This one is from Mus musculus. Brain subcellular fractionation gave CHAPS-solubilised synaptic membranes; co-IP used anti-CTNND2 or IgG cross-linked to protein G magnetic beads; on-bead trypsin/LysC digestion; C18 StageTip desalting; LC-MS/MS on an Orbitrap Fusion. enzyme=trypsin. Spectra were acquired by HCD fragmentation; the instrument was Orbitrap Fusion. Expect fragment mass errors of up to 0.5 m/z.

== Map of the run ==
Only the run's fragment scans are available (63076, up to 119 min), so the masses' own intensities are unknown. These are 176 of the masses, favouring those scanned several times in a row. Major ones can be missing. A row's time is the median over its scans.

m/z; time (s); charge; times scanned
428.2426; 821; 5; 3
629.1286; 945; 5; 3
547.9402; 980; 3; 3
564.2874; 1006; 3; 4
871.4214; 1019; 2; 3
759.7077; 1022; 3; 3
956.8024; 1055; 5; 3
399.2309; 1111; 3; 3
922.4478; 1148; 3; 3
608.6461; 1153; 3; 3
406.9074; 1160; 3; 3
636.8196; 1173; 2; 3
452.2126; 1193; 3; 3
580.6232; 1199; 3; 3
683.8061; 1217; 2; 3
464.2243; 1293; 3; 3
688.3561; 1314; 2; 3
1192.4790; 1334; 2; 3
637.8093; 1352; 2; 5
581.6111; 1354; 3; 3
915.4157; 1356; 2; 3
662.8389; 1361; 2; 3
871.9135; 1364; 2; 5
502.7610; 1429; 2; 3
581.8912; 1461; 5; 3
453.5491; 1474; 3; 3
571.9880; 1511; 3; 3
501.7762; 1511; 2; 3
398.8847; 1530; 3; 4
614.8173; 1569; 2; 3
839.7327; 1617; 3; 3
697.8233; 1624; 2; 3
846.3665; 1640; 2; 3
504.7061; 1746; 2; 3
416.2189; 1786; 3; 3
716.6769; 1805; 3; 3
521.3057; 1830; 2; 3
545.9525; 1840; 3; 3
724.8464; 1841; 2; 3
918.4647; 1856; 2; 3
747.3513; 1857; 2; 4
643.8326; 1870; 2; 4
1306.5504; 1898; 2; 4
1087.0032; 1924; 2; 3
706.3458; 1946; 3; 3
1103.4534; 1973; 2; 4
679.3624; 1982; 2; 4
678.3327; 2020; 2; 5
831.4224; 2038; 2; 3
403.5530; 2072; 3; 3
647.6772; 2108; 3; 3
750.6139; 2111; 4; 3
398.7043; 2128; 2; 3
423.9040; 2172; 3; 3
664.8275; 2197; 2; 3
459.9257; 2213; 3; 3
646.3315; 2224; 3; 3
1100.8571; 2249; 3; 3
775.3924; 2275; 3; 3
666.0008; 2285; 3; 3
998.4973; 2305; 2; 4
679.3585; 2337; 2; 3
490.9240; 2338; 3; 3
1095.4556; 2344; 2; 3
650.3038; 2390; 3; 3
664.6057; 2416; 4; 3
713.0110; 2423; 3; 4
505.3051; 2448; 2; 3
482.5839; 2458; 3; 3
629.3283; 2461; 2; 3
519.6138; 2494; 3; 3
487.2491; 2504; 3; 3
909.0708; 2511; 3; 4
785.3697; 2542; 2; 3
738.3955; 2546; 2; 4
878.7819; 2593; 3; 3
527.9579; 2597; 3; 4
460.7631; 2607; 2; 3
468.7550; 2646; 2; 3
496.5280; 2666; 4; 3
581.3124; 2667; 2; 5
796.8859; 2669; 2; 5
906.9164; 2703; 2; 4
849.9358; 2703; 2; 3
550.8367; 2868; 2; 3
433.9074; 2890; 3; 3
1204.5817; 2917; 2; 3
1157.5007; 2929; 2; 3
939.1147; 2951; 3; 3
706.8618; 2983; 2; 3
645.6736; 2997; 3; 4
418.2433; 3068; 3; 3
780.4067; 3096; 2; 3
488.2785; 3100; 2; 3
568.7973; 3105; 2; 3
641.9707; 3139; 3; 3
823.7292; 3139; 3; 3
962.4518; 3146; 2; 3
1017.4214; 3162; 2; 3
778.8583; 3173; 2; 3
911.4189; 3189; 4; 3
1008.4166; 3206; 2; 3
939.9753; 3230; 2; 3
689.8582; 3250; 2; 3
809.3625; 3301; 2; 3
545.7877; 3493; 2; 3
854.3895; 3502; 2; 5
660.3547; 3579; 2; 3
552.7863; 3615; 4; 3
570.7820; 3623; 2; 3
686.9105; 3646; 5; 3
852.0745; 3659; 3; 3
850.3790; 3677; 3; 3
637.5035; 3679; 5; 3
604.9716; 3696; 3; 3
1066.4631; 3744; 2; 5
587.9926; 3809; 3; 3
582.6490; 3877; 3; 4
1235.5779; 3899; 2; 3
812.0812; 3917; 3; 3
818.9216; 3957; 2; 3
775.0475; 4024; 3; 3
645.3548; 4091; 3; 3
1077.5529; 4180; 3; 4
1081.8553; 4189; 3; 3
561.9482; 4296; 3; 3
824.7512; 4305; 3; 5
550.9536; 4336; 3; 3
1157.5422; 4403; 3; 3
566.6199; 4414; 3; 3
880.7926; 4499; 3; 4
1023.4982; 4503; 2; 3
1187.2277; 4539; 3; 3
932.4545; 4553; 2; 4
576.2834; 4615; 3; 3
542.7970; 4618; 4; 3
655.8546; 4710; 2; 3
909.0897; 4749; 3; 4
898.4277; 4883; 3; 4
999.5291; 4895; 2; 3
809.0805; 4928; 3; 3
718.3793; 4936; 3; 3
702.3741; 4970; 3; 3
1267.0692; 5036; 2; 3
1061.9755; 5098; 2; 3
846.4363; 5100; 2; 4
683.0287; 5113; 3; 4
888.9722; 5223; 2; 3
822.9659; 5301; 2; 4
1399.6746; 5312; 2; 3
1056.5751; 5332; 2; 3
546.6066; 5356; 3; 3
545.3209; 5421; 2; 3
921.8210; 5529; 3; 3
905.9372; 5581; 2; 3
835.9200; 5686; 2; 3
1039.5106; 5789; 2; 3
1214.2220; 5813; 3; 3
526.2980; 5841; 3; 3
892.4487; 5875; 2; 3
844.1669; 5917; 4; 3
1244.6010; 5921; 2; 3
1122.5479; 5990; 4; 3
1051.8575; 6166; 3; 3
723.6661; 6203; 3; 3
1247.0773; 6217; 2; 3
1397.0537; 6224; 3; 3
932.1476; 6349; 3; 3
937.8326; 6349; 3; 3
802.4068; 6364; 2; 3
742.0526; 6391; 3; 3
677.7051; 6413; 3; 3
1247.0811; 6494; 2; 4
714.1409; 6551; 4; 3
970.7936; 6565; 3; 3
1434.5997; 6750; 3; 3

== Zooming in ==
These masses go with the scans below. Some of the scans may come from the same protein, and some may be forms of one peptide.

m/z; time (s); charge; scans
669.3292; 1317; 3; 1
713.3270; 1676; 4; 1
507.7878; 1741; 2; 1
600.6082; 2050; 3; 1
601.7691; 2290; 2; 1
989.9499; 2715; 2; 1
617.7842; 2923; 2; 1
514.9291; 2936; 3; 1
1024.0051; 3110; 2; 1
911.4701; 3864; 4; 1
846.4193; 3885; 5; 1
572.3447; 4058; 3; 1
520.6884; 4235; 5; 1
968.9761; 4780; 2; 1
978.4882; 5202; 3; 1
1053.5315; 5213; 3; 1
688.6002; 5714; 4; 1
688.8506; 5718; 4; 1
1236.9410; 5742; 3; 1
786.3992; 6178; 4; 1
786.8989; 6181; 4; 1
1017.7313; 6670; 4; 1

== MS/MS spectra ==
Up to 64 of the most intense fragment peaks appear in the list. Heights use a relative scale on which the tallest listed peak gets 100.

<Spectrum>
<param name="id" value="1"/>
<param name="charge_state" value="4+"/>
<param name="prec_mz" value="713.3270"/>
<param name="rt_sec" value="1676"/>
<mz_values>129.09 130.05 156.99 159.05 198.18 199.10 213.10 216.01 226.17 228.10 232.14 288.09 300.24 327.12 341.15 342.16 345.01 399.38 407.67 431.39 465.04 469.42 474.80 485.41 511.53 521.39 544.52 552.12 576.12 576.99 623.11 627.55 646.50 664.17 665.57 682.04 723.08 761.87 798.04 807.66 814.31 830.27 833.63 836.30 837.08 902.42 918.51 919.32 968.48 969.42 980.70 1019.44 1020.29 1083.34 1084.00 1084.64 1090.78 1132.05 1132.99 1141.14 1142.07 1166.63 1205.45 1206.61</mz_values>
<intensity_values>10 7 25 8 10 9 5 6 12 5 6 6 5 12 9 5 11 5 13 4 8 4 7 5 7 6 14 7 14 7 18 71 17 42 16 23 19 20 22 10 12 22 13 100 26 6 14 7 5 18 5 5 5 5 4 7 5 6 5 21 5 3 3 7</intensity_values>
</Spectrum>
Leading candidate: AGSEPQDGATTPRPAQDELDTHTGGEGR
Confidence: firm, 99%
Competing matches: -
Marked peaks: 129.09 (b(2)) | 156.99 (y(1)-H2O) | 216.01 (b(3)) | 232.14 (y(2)) | 327.12 (b(4)-H2O) | 345.01 (b(4)) | 407.67 (y(8)++) | 465.04 (y(9)++) | 552.12 (b(6)-H2O) | 576.12 (y(6)) | 576.99 (y(6) isotope) | 646.50 (y(18)+++) | 814.31 (y(8)) | 836.30 (y(24)+++) | 918.51 (y(17)++) | 969.42 (y(18)++) | 1083.34 (y(21)++) | 1132.05 (y(22)-H2O++) | 1141.14 (y(22)++)

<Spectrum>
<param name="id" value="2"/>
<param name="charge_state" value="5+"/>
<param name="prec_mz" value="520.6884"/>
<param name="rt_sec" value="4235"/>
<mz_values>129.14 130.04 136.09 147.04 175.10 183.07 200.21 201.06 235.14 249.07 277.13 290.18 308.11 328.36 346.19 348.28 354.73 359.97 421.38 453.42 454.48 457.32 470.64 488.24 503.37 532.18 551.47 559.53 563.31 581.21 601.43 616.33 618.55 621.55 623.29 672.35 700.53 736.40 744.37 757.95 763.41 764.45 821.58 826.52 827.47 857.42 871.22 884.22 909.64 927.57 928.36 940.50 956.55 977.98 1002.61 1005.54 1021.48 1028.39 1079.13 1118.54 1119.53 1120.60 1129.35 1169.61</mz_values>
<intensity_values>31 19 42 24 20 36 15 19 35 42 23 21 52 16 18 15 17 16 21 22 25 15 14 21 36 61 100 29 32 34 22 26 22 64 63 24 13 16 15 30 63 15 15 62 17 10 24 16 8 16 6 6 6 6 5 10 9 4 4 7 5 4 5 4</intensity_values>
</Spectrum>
Leading candidate: GLHLSDIPIHDATRDVILVGEQAK as its M+2 isotope
Confidence: firm, 99%
Competing matches: -
Marked peaks: 129.14 (y(1)-H2O) | 147.04 (y(1)) | 201.06 (y(2)-NH3) | 290.18 (b(3)-H2O) | 308.11 (b(3)) | 346.19 (y(3)) | 421.38 (b(4)) | 532.18 (y(5)) | 551.47 (y(15)+++) | 581.21 (b(16)+++) | 621.55 (y(17)+++) | 623.29 (b(6)) | 700.53 (y(13)++) | 736.40 (b(7)) | 744.37 (y(7)) | 757.95 (y(14)++) | 821.58 (b(15)++) | 826.52 (y(15)++) | 857.42 (y(8)) | 871.22 (b(16)++) | 927.57 (b(17)++) | 956.55 (y(9))

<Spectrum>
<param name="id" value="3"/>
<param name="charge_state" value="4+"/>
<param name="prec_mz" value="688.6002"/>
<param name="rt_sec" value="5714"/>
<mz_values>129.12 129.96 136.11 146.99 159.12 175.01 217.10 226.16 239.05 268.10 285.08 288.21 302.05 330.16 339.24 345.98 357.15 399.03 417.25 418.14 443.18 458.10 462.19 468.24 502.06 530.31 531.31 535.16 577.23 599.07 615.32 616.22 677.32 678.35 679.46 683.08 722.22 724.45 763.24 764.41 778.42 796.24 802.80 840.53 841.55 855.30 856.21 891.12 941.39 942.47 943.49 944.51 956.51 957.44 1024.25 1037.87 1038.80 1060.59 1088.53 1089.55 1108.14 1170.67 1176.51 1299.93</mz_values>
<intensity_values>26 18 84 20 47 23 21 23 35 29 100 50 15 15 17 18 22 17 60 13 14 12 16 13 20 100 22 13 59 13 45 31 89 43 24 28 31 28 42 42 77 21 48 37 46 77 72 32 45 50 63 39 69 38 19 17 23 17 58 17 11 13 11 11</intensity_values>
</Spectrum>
Leading candidate: SREELPDNFPKEIPGVCYFLELR
Confidence: firm, 99%
Competing matches: -
Marked peaks: 136.11 (imm Y) | 175.01 (y(1)) | 226.16 (b(2)-H2O) | 288.21 (y(2)) | 339.24 (y(5)++) | 357.15 (b(6)++) | 417.25 (y(3)) | 418.14 (y(3) isotope) | 530.31 (y(4)) | 531.31 (y(4) isotope) | 615.32 (b(5)) | 677.32 (y(5)) | 678.35 (y(5) isotope) | 722.22 (b(12)++) | 778.42 (b(13)++) | 840.53 (y(6)) | 855.30 (b(15)++) | 941.39 (b(8)) | 943.49 (y(7)) | 944.51 (y(7) isotope) | 956.51 (b(17)++) | 1037.87 (b(18)++) | 1088.53 (b(9)) | 1089.55 (b(9) isotope)

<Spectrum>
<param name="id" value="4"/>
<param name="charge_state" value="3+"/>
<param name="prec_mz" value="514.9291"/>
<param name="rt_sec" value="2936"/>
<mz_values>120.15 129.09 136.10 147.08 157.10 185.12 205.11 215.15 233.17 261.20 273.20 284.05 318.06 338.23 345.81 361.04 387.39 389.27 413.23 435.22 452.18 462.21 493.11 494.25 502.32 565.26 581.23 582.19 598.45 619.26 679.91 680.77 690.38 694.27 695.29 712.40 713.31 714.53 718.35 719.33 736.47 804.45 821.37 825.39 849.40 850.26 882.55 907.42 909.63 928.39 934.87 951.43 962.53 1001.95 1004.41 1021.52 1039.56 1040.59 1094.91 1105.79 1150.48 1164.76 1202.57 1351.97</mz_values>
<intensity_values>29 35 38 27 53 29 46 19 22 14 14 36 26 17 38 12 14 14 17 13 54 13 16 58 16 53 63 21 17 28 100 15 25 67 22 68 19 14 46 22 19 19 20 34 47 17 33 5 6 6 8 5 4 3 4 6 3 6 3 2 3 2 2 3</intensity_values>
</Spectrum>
Leading candidate: ALYRDVMLENYR
Confidence: firm, 99%
Competing matches: -
Marked peaks: 136.10 (imm Y) | 157.10 (a(2) or y(1)-H2O) | 185.12 (b(2)) | 338.23 (y(2)) | 413.23 (y(6)++) | 435.22 (y(3)-NH3) | 452.18 (y(3)) | 581.23 (y(4)) | 582.19 (y(4) isotope) | 598.45 (y(9)++) | 619.26 (b(5)) | 679.91 (y(10)++) | 694.27 (y(5)) | 695.29 (y(5) isotope) | 718.35 (b(6)) | 719.33 (b(6) isotope) | 736.47 (y(11)++) | 825.39 (y(6)) | 849.40 (b(7)) | 850.26 (b(7) isotope) | 907.42 (y(7)-NH3) | 962.53 (b(8)) | 1021.52 (y(8)-H2O) | 1039.56 (y(8))

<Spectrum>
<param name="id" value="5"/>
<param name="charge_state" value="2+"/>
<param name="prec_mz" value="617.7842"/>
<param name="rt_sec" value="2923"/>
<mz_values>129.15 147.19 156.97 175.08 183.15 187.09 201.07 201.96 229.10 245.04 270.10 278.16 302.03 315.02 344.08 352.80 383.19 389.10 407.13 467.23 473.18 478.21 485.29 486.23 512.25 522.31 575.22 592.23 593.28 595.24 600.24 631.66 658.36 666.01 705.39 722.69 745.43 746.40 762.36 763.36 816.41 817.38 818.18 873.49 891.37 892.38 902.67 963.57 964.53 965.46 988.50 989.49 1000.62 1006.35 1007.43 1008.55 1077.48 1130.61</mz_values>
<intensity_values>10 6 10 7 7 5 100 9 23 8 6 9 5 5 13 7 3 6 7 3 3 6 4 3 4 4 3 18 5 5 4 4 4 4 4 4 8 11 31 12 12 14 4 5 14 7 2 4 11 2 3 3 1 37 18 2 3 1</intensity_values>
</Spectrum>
Leading candidate: DLDEGINAEMK
Confidence: firm, 99%
Competing matches: -
Marked peaks: 129.15 (y(1)-H2O) | 147.19 (y(1)) | 201.07 (a(2)) | 229.10 (b(2)) | 278.16 (y(2)) | 344.08 (b(3)) | 389.10 (y(3)-H2O) | 407.13 (y(3)) | 473.18 (b(4)) | 478.21 (y(4)) | 512.25 (b(5)-H2O) | 575.22 (y(5)-NH3) | 592.23 (y(5)) | 593.28 (y(5) isotope) | 705.39 (y(6)) | 762.36 (y(7)) | 763.36 (y(7) isotope) | 891.37 (y(8)) | 892.38 (y(8) isotope) | 988.50 (y(9)-H2O) | 1006.35 (y(9)) | 1007.43 (y(9) isotope)

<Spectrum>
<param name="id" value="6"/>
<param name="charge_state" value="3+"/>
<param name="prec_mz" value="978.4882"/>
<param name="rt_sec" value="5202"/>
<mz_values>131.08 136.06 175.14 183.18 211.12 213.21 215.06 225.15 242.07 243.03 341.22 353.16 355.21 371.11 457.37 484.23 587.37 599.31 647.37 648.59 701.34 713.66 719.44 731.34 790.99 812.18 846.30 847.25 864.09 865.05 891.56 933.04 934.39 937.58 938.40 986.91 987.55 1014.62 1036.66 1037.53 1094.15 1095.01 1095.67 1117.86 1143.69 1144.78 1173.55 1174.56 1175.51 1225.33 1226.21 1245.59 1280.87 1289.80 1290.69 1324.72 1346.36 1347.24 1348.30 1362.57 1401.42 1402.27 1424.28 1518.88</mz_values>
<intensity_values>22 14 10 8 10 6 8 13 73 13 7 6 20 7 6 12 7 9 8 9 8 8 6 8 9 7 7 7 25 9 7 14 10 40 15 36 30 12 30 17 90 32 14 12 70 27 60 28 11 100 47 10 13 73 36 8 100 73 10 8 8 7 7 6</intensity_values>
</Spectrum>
Leading candidate: LQLEYVDVVFANRPDPNTPMEETVR as its M+1 isotope
Confidence: good, 90%
Competing matches: EEDLEDGSKGGGDILKSLENTVTTAINK [speculative, 5%]
Marked peaks, assuming the first: 136.06 (imm Y) | 175.14 (y(1)) | 225.15 (b(2)-NH3) | 242.07 (b(2)) | 355.21 (b(3)) | 484.23 (b(4)) | 587.37 (y(10)++) | 647.37 (b(5)) | 864.09 (y(15)++) | 937.58 (y(16)++) | 986.91 (y(17)++) | 1036.66 (y(18)++ or b(18)++) | 1094.15 (y(19)++) | 1143.69 (y(20)++) | 1173.55 (y(10)) | 1174.56 (y(10) isotope) | 1225.33 (y(21)++) | 1280.87 (y(22)-H2O++) | 1289.80 (y(22)++) | 1346.36 (y(23)++)

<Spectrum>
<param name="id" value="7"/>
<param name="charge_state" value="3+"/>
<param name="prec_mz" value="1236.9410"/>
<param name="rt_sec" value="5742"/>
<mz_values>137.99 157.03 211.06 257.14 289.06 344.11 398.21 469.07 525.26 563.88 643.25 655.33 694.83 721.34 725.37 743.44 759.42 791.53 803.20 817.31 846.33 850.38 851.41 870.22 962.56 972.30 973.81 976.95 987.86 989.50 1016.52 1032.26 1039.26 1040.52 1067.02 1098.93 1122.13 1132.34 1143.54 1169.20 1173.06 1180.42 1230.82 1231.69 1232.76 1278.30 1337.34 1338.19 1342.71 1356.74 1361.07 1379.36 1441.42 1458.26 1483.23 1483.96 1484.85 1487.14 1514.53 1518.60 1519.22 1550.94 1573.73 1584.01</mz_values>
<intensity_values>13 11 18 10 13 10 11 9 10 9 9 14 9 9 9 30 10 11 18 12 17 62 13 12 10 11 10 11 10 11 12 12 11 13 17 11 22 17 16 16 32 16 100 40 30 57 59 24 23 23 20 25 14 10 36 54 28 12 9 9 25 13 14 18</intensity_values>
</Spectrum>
Leading candidate: QQSAQEAPLAEPLPGPVMEETYNGNPLSLWERR as its M+1 isotope
Confidence: good, 90%
Competing matches: -
Marked peaks: 157.03 (y(1)-H2O) | 257.14 (b(2)) | 344.11 (b(3)) | 398.21 (b(4)-NH3) | 525.26 (b(5)-H2O) | 655.33 (b(6)-NH3) | 725.37 (b(7)-H2O or y(18)-H2O+++) | 743.44 (b(7)) | 759.42 (y(5)) | 846.33 (y(6)) | 987.86 (b(19)++) | 1098.93 (y(29)+++) | 1173.06 (y(20)++) | 1230.82 (p-H2O+++) | 1278.30 (y(22)++) | 1342.71 (y(23)++) | 1483.23 (y(26)++) | 1519.22 (y(27)++)

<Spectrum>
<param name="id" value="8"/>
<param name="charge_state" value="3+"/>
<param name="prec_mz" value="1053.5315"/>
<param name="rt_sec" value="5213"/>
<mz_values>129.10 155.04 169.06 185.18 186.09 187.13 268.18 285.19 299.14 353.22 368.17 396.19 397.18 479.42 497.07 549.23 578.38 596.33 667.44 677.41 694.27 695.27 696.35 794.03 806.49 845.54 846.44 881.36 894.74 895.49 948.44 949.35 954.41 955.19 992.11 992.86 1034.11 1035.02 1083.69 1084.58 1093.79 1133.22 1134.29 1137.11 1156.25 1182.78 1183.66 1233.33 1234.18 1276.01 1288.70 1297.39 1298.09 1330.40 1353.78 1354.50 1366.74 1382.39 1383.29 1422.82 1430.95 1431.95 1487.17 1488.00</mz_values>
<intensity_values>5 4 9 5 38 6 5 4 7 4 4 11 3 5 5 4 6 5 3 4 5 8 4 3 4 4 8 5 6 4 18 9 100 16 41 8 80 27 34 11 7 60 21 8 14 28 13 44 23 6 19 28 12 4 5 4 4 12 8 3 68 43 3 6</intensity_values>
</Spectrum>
Leading candidate: GQLPGLQTVVVPGGREEETSYDVSGLWER
Confidence: good, 90%
Competing matches: -
Marked peaks: 169.06 (b(2)-NH3) | 186.09 (b(2)) | 299.14 (b(3)) | 396.19 (b(4)) | 397.18 (b(4) isotope) | 549.23 (b(6)-NH3) | 677.41 (b(7)-NH3) | 694.27 (b(7)) | 846.44 (y(7)) | 954.41 (y(26)+++) | 992.11 (y(27)+++) | 1034.11 (y(18)++) | 1083.69 (y(19)++) | 1133.22 (y(20)++) | 1182.78 (y(21)++) | 1233.33 (y(22)++) | 1297.39 (y(23)++) | 1353.78 (y(24)++) | 1382.39 (y(25)++) | 1430.95 (y(26)++) | 1487.17 (y(27)++)

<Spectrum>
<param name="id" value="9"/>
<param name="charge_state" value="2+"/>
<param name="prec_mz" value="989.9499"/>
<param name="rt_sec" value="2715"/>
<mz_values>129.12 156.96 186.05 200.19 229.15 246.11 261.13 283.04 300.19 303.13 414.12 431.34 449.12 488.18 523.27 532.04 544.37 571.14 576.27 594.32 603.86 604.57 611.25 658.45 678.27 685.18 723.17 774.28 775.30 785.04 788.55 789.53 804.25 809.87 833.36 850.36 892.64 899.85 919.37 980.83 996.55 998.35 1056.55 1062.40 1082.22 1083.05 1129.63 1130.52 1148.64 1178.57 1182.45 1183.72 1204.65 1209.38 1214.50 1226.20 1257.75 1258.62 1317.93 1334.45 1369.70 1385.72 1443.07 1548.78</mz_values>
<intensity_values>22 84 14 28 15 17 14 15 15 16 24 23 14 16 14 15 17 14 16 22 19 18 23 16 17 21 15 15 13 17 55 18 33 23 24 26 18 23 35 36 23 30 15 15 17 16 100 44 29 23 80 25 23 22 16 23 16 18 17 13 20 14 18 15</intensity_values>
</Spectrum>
Leading candidate: MNGQYQQPLDSLNNDNK
Confidence: firm, 99%
Competing matches: -
Marked peaks: 129.12 (y(1)-H2O) | 229.15 (b(2)-NH3) | 246.11 (b(2)) | 261.13 (y(2)) | 303.13 (b(3)) | 414.12 (b(4)-NH3) | 431.34 (b(4)) | 576.27 (b(5)-H2O) | 594.32 (b(5)) | 804.25 (y(7)) | 833.36 (b(7)-NH3) | 850.36 (b(7)) | 919.37 (y(8)) | 980.83 (p-H2O++) | 1129.63 (y(10)) | 1130.52 (y(10) isotope) | 1257.75 (y(11)) | 1385.72 (y(12)) | 1548.78 (y(13))

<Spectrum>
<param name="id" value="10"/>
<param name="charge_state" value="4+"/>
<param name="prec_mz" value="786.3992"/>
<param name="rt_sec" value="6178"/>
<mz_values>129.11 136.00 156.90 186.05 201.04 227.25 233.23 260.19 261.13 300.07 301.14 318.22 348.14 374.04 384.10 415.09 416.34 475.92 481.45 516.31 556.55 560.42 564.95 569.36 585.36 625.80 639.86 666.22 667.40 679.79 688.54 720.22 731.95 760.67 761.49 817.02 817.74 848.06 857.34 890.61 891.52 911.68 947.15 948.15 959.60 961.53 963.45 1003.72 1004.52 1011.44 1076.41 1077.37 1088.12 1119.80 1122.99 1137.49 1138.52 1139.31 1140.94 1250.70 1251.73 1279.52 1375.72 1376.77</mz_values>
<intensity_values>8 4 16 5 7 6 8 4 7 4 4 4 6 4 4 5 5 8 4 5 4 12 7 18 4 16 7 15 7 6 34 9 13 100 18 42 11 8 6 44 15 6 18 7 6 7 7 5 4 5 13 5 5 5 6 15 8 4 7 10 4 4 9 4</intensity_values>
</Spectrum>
Leading candidate: GQMIHVPESSAILFLGSPCVDKLDELMGR
Confidence: firm, 99%
Competing matches: -
Marked peaks: 156.90 (y(1)-H2O) | 186.05 (b(2)) | 300.07 (b(3)-NH3) | 475.92 (y(4)) | 560.42 (b(11)-H2O++) | 569.36 (b(11)++) | 625.80 (b(12)++ or y(17)-H2O+++) | 639.86 (y(11)++) | 666.22 (b(6)) | 667.40 (b(6) isotope) | 688.54 (y(12)++) | 720.22 (y(6)) | 731.95 (y(13)++) | 760.67 (y(14)++) | 817.02 (y(15)++) | 890.61 (y(16)++) | 947.15 (y(17)++) | 1003.72 (y(18)++) | 1076.41 (y(9)) | 1077.37 (y(9) isotope) | 1137.49 (b(11)) | 1138.52 (b(11) isotope) | 1250.70 (b(12)) | 1251.73 (b(12) isotope) | 1375.72 (y(12)) | 1376.77 (y(12) isotope)

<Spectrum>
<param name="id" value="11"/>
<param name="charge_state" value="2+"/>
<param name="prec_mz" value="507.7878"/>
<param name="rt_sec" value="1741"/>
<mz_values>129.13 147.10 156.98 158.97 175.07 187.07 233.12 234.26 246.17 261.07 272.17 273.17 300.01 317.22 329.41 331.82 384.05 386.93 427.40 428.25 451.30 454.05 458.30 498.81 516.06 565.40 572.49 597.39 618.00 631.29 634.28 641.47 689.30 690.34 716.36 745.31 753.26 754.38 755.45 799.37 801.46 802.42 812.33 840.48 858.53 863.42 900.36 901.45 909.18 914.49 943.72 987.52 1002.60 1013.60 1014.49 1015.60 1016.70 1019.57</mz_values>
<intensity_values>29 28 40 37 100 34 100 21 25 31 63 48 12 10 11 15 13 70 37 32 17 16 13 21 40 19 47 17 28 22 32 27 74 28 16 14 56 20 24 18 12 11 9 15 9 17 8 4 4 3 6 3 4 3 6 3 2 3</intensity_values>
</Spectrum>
Leading candidate: RVQDVIER
Confidence: tentative, 55%
Competing matches: something unlisted [tentative, 45%]
Marked peaks: 129.13 (a(1)) | 156.98 (y(1)-H2O) | 175.07 (y(1)) | 384.05 (b(3)) | 498.81 (p-H2O++) | 516.06 (y(4)) | 631.29 (y(5)) | 812.33 (a(7)) | 840.48 (b(7)) | 858.53 (y(7))

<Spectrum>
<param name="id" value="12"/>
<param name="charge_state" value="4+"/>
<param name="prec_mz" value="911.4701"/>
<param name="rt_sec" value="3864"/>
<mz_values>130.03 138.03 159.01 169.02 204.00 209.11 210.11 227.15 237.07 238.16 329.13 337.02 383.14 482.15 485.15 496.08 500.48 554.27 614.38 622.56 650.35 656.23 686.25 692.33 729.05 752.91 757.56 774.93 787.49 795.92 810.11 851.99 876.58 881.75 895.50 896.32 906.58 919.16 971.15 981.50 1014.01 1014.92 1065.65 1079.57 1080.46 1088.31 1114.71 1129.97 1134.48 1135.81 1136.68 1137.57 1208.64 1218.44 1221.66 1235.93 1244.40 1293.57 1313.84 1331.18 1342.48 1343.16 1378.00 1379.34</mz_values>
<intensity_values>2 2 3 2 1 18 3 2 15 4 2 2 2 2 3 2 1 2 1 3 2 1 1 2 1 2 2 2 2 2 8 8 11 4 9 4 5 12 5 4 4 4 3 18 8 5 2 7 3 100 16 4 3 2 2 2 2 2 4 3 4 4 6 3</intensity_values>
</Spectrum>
Leading candidate: HVPAPVWVAGPSGEEADEGVSDLTVVRRPATEGVR as its M+3 isotope
Confidence: firm, 99%
Competing matches: -
Marked peaks: 159.01 (imm W) | 209.11 (a(2)) | 237.07 (b(2)) | 787.49 (b(7)) | 795.92 (y(22)+++) | 876.58 (y(25)+++) | 895.50 (y(26)+++) | 919.16 (y(27)+++ or b(27)+++) | 971.15 (y(18)++) | 1014.01 (y(29)+++) | 1079.57 (y(31)+++) | 1313.84 (y(25)++) | 1342.48 (y(26)++)

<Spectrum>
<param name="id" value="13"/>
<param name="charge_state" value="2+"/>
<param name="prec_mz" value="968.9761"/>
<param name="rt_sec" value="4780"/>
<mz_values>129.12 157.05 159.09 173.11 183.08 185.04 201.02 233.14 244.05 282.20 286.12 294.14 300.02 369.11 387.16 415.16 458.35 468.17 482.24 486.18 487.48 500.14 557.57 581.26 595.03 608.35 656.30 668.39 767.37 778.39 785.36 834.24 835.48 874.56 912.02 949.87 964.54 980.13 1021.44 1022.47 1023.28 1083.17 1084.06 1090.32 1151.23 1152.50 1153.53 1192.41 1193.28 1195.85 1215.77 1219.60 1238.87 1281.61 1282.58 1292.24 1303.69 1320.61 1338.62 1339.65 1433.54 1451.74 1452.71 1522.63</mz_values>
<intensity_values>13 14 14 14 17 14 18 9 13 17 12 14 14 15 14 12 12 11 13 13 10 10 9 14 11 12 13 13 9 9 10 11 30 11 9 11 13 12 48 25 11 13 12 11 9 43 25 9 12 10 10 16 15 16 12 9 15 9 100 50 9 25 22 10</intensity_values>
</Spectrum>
Leading candidate: VTVDALGEMGEGGLRGTFQ
Confidence: firm, 99%
Competing matches: -
Marked peaks: 129.12 (y(1)-H2O) | 173.11 (a(2)) | 183.08 (b(2)-H2O) | 201.02 (b(2)) | 282.20 (b(3)-H2O) | 294.14 (y(2)) | 387.16 (a(4)) | 415.16 (b(4)) | 458.35 (a(5)) | 468.17 (b(5)-H2O) | 486.18 (b(5)) | 581.26 (b(6)-H2O) | 608.35 (y(5)) | 656.30 (b(7)) | 767.37 (b(8)-H2O) | 778.39 (y(7)) | 785.36 (b(8)) | 835.48 (y(8)) | 964.54 (y(9)) | 1021.44 (y(10)) | 1022.47 (y(10) isotope) | 1152.50 (y(11)) | 1153.53 (y(11) isotope) | 1281.61 (y(12)) | 1282.58 (y(12) isotope) | 1320.61 (y(13)-H2O) | 1338.62 (y(13)) | 1339.65 (y(13) isotope) | 1451.74 (y(14)) | 1452.71 (y(14) isotope) | 1522.63 (y(15))

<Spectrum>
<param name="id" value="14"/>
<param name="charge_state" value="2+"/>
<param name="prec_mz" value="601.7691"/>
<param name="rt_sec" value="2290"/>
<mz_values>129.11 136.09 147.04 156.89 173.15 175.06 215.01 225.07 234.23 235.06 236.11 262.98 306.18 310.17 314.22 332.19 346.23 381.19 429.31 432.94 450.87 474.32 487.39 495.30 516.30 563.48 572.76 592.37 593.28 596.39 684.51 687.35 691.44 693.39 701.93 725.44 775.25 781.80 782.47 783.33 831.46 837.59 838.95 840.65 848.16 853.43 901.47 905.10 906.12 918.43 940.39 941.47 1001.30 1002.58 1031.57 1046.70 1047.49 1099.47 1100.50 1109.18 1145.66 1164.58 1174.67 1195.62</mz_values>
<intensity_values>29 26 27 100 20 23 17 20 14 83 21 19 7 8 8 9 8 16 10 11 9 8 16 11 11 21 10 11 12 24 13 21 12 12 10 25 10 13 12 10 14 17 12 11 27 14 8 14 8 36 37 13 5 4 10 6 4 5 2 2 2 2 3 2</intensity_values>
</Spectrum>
Leading candidate: DFSQETNFSK
Confidence: firm, 99%
Competing matches: -
Marked peaks: 129.11 (y(1)-H2O) | 147.04 (y(1)) | 234.23 (y(2)) | 235.06 (a(2)) | 262.98 (b(2)) | 332.19 (b(3)-H2O) | 381.19 (y(3)) | 495.30 (y(4)) | 596.39 (y(5)) | 725.44 (y(6)) | 853.43 (y(7)) | 940.39 (y(8)) | 941.47 (y(8) isotope)

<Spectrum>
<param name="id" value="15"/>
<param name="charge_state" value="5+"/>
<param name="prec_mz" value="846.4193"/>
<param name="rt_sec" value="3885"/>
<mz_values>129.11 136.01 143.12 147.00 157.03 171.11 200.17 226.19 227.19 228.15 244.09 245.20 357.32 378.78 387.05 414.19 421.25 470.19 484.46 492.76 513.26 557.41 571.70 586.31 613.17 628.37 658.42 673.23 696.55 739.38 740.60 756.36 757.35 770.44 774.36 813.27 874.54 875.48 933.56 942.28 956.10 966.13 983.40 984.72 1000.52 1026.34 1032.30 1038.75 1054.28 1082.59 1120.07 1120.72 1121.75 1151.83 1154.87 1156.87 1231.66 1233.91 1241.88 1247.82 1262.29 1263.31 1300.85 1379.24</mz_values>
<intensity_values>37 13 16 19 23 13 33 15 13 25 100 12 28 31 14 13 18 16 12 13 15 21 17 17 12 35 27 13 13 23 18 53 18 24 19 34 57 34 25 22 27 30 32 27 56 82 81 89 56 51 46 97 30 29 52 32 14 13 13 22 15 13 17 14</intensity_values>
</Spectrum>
Leading candidate: GLKDVDQINMDSTSSLHGSSLHRPSTELSMEDTTSILPK as its M+1 isotope
Confidence: good, 95%
Competing matches: -
Marked peaks: 129.11 (y(1)-H2O) | 143.12 (a(2)) | 147.00 (y(1)) | 171.11 (b(2)) | 226.19 (y(2)-H2O) | 244.09 (y(2)) | 357.32 (y(3)) | 378.78 (b(7)++) | 414.19 (b(4)) | 513.26 (b(5)) | 557.41 (y(5)) | 628.37 (b(6)) | 658.42 (y(6)) | 739.38 (b(7)-NH3) | 756.36 (b(7)) | 757.35 (b(7) isotope) | 874.54 (y(8)) | 875.48 (y(8) isotope) | 983.40 (b(9)) | 1000.52 (y(28)+++) | 1038.75 (y(29)+++) | 1082.59 (y(30)+++) | 1262.29 (y(23)++)

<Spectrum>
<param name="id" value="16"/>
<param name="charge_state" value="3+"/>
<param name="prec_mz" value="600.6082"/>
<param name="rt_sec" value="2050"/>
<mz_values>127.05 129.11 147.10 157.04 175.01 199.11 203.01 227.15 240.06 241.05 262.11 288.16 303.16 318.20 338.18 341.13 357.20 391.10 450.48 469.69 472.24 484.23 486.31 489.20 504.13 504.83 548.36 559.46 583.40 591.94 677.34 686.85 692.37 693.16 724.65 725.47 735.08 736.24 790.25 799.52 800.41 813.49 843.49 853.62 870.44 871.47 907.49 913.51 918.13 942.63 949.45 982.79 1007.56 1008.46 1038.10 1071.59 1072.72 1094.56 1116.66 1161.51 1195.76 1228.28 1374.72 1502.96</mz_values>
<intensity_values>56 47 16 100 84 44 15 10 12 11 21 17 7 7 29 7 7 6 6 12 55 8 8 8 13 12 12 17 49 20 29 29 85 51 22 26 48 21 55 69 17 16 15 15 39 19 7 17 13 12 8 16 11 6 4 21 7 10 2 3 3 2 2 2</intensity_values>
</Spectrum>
Leading candidate: AMEDGTTSHGGPGLWQR
Confidence: firm, 99%
Competing matches: -
Marked peaks: 157.04 (y(1)-H2O) | 175.01 (y(1) or a(2)) | 203.01 (b(2)) | 303.16 (y(2)) | 472.24 (y(3)-NH3) | 486.31 (b(5)-H2O) | 489.20 (y(3)) | 504.13 (b(5)) | 677.34 (y(13)++) | 735.08 (y(14)++) | 799.52 (y(15)++) | 813.49 (y(7) or b(16)++) | 870.44 (y(8)) | 871.47 (y(8) isotope) | 1007.56 (y(9)) | 1008.46 (y(9) isotope) | 1094.56 (y(10)) | 1195.76 (y(11))

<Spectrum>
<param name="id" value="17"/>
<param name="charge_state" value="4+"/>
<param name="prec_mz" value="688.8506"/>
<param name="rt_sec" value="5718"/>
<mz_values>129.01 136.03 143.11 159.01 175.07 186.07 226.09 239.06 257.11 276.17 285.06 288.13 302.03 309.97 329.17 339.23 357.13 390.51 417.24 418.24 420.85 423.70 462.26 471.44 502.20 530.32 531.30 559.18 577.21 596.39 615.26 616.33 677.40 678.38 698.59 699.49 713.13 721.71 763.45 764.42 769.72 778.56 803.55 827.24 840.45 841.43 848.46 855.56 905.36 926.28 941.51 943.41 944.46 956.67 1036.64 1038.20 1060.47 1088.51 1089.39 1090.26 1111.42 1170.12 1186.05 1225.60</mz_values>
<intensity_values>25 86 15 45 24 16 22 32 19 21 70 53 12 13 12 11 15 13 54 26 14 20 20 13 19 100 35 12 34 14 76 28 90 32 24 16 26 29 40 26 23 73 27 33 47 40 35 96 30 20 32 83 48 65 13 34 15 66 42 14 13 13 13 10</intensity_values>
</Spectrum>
Leading candidate: SREELPDNFPKEIPGVCYFLELR as its M+1 isotope
Confidence: firm, 99%
Competing matches: -
Marked peaks: 136.03 (imm Y) | 175.07 (y(1)) | 226.09 (b(2)-H2O) | 288.13 (y(2)) | 339.23 (y(5)++) | 357.13 (b(6)++) | 417.24 (y(3)) | 420.85 (y(6)++) | 471.44 (b(8)++) | 502.20 (b(4)) | 530.32 (y(4)) | 531.30 (y(4) isotope) | 615.26 (b(5)) | 616.33 (b(5) isotope) | 677.40 (y(5)) | 678.38 (y(5) isotope) | 713.13 (y(18)+++ or b(12)-H2O++) | 721.71 (b(12)++) | 778.56 (b(13)++) | 827.24 (b(14)++ or b(7)) | 840.45 (y(6)) | 855.56 (b(15)++) | 941.51 (b(8)) | 943.41 (y(7)) | 944.46 (y(7) isotope) | 956.67 (b(17)++) | 1038.20 (b(18)++) | 1088.51 (b(9)) | 1089.39 (b(9) isotope) | 1111.42 (b(19)++)

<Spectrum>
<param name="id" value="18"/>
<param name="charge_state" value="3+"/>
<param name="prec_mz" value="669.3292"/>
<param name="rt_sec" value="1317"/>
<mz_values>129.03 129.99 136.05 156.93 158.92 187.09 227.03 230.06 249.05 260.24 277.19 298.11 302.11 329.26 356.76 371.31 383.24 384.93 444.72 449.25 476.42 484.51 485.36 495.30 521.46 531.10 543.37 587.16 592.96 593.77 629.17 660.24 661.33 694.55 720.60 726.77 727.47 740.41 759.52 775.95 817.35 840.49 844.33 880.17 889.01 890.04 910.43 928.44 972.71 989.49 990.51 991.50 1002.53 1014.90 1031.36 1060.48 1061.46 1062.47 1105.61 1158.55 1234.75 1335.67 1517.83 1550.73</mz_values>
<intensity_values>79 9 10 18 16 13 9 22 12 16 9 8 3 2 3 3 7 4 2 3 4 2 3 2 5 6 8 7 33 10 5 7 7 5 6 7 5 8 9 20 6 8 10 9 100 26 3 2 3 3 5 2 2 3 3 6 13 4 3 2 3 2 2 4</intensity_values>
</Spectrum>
Leading candidate: TKPEASGTENEDKVMEIK
Confidence: firm, 99%
Competing matches: -
Marked peaks: 129.03 (y(1)-H2O) | 230.06 (b(2)) | 260.24 (y(2)) | 371.31 (y(3)-H2O) | 592.96 (y(16)+++) | 694.55 (b(13)++) | 740.41 (y(13)++) | 775.95 (y(14)++) | 840.49 (y(15)++) | 844.33 (y(7)-H2O) | 880.17 (y(16)-H2O++) | 889.01 (y(16)++) | 1105.61 (y(9)) | 1234.75 (y(10)) | 1335.67 (y(11)) | 1550.73 (y(14))

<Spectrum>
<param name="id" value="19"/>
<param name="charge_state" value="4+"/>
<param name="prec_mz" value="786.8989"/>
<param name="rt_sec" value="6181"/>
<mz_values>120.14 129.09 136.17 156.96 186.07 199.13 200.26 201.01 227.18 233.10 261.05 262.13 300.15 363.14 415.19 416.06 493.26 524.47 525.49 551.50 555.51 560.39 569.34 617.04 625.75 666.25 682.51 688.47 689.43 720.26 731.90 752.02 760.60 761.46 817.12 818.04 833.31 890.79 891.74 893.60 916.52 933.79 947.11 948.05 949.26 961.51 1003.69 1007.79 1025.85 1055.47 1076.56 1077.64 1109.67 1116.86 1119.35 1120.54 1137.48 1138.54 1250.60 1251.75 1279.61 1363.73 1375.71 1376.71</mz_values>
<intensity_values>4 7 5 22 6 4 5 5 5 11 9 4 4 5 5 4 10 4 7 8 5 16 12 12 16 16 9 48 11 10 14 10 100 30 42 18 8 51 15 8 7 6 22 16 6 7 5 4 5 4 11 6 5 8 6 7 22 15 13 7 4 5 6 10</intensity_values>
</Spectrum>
Leading candidate: GQMIHVPESSAILFLGSPCVDKLDELMGR as its M+2 isotope
Confidence: firm, 99%
Competing matches: -
Marked peaks: 120.14 (imm F) | 186.07 (b(2)) | 300.15 (b(3)-NH3) | 363.14 (y(3)) | 560.39 (b(11)-H2O++) | 569.34 (b(11)++) | 625.75 (b(12)++) | 666.25 (b(6)) | 682.51 (b(13)++) | 688.47 (y(12)++) | 720.26 (y(6)) | 731.90 (y(13)++) | 760.60 (y(14)++) | 817.12 (y(15)++) | 833.31 (y(7)) | 890.79 (y(16)++) | 947.11 (y(17)++) | 961.51 (y(8)) | 1003.69 (y(18)++) | 1076.56 (y(9)) | 1077.64 (y(9) isotope) | 1120.54 (b(11)-NH3) | 1137.48 (b(11)) | 1138.54 (b(11) isotope) | 1250.60 (b(12)) | 1251.75 (b(12) isotope) | 1279.61 (y(24)-H2O++) | 1363.73 (b(13)) | 1375.71 (y(12))

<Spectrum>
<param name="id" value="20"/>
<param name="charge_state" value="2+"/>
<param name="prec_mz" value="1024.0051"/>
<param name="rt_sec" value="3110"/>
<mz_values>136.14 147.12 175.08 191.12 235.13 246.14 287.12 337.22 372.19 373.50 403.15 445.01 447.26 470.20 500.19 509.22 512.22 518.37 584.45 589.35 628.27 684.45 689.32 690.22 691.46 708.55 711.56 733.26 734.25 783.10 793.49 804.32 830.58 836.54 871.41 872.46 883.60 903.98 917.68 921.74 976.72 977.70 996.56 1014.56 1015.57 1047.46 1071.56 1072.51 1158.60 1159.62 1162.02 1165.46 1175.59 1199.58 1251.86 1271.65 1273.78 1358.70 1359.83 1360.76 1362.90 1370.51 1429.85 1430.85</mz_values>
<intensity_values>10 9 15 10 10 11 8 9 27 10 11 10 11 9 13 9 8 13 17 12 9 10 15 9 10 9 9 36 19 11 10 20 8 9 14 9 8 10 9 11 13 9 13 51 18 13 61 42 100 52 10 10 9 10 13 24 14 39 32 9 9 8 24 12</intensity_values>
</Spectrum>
Leading candidate: SSIDSQASLSGPLAGSAAGSGAR
Confidence: firm, 99%
Competing matches: -
Marked peaks: 147.12 (a(2)) | 175.08 (b(2) or y(1)) | 246.14 (y(2)) | 372.19 (y(4)-H2O) | 403.15 (b(4)) | 447.26 (y(5)) | 518.37 (y(6)) | 589.35 (y(7)) | 689.32 (b(7)) | 690.22 (b(7) isotope) | 733.26 (y(9)) | 734.25 (y(9) isotope) | 804.32 (y(10)) | 871.41 (b(9)-H2O) | 996.56 (y(12)-H2O) | 1014.56 (y(12)) | 1015.57 (y(12) isotope) | 1071.56 (y(13)) | 1072.51 (y(13) isotope) | 1158.60 (y(14)) | 1159.62 (y(14) isotope) | 1271.65 (y(15)) | 1358.70 (y(16)) | 1359.83 (y(16) isotope) | 1429.85 (y(17)) | 1430.85 (y(17) isotope)

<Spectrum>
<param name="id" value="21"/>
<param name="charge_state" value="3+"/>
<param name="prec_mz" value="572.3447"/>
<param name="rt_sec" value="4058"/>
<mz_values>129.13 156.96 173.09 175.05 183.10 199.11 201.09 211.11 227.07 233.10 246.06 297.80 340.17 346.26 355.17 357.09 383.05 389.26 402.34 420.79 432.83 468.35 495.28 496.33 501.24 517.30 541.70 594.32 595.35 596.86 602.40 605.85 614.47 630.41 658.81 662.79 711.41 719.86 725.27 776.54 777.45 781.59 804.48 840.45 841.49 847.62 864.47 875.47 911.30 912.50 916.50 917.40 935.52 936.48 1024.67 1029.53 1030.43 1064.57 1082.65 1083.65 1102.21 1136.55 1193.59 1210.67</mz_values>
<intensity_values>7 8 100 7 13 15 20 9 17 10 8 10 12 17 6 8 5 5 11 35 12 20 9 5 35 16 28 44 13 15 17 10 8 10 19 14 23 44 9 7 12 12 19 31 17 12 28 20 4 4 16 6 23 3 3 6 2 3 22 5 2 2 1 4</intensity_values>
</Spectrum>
Leading candidate: RPAIGVPLAPEIPGSLK
Confidence: good, 90%
Competing matches: -
Marked peaks: 297.80 (b(6)++) | 346.26 (b(7)++) | 420.79 (y(8)++) | 495.28 (b(5)) | 501.24 (y(5)) | 594.32 (b(6)) | 595.35 (b(6) isotope) | 614.47 (y(6)) | 630.41 (y(13)-H2O++) | 719.86 (b(15)-H2O++ or b(15)-NH3++) | 804.48 (b(8)) | 840.45 (y(8)) | 841.49 (y(8) isotope) | 875.47 (b(9)) | 1024.67 (y(10))

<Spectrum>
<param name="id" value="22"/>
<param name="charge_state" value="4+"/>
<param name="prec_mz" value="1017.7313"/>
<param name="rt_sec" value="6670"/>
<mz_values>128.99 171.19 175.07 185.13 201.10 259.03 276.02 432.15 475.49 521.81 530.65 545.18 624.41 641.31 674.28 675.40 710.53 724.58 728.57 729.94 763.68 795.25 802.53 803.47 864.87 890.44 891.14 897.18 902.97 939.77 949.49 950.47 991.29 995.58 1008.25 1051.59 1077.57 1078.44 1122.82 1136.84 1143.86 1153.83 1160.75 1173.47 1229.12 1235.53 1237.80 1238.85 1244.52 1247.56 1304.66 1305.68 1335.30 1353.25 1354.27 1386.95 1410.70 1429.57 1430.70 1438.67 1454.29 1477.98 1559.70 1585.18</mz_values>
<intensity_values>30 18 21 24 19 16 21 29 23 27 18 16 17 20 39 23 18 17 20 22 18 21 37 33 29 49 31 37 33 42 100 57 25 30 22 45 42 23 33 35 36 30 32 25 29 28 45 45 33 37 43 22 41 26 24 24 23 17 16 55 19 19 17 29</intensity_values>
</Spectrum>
Leading candidate: CSYADHSNKEEIEDVSGILQCTANVLGLQFQEIQER as its M+1 isotope
Confidence: fair, 80%
Competing matches: something unlisted [speculative, 20%]
Marked peaks: 175.07 (y(1)) | 432.15 (y(3)) | 475.49 (y(7)++) | 545.18 (y(4)) | 624.41 (y(10)++) | 674.28 (y(5)) | 802.53 (y(6)) | 949.49 (y(7)) | 950.47 (y(7) isotope) | 1077.57 (y(8)) | 1078.44 (y(8) isotope) | 1238.85 (y(33)+++ or b(23)-H2O++) | 1247.56 (y(10) or b(23)++) | 1304.66 (b(24)++) | 1410.70 (b(26)++) | 1559.70 (b(29)++)

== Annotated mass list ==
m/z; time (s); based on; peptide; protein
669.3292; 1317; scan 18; TKPEASGTENEDKVMEIK; Gucy1a2
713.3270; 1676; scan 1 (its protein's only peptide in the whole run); AGSEPQDGATTPRPAQDELDTHTGGEGR; Rbfox1 (rests on one peptide)
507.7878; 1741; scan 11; RVQDVIER (uncertain); Adam17, if the peptide is right
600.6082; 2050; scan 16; AMEDGTTSHGGPGLWQR; RIKEN cDNA 4933427D14 gene (A0A0N4SUT6)
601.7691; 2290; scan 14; DFSQETNFSK; Zfp612
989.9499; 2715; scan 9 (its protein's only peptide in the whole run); MNGQYQQPLDSLNNDNK; Usp22 (rests on one peptide)
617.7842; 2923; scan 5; DLDEGINAEMK; Cdh20
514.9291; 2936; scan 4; ALYRDVMLENYR; Zfp612
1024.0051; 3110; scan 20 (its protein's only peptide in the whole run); SSIDSQASLSGPLAGSAAGSGAR; Ccdc85c (rests on one peptide)
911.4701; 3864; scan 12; HVPAPVWVAGPSGEEADEGVSDLTVVRRPATEGVR as its M+3 isotope; RIKEN cDNA 4933427D14 gene (A0A0N4SUT6)
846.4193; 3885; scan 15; GLKDVDQINMDSTSSLHGSSLHRPSTELSMEDTTSILPK as its M+1 isotope; Fam131b
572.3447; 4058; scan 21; RPAIGVPLAPEIPGSLK; RIKEN cDNA 4933427D14 gene (A0A0N4SUT6)
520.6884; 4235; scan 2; GLHLSDIPIHDATRDVILVGEQAK as its M+2 isotope; Gucy1a2
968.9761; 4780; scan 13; VTVDALGEMGEGGLRGTFQ; RIKEN cDNA 4933427D14 gene (A0A0N4SUT6)
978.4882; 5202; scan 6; LQLEYVDVVFANRPDPNTPMEETVR as its M+1 isotope; Kcnab2
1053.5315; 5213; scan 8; GQLPGLQTVVVPGGREEETSYDVSGLWER; RIKEN cDNA 4933427D14 gene (A0A0N4SUT6)
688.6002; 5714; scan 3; SREELPDNFPKEIPGVCYFLELR; Gucy1a2
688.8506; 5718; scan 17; SREELPDNFPKEIPGVCYFLELR as its M+1 isotope; Gucy1a2
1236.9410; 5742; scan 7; QQSAQEAPLAEPLPGPVMEETYNGNPLSLWERR as its M+1 isotope; RIKEN cDNA 4933427D14 gene (A0A0N4SUT6)
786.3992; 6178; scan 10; GQMIHVPESSAILFLGSPCVDKLDELMGR; Gucy1a2
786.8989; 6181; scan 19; GQMIHVPESSAILFLGSPCVDKLDELMGR as its M+2 isotope; Gucy1a2
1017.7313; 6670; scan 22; CSYADHSNKEEIEDVSGILQCTANVLGLQFQEIQER as its M+1 isotope (uncertain); Gucy1a2, if the peptide is right

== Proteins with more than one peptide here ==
- Scans 2, 3, 10, 17, 18 and 19: 4 peptides of Guanylate cyclase soluble subunit alpha-2 (Gucy1a2, F8VQK3). These scans cover residues 388-458 and 676-698 of its 730 residues. Scan 22 may belong here too.
- Scans 4 and 14: 2 peptides of Zinc finger protein 612 (Zfp612, A0A1D5RMC2). These scans cover residues 34-45 and 115-124 of its 672 residues.
- Scans 7, 8, 12, 13, 16 and 21: 6 peptides of RIKEN cDNA 4933427D14 gene (4933427D14Rik, A0A0N4SUT6). These scans cover residues 337-353, 447-508, 624-640, 818-852 and 944-962 of its 962 residues.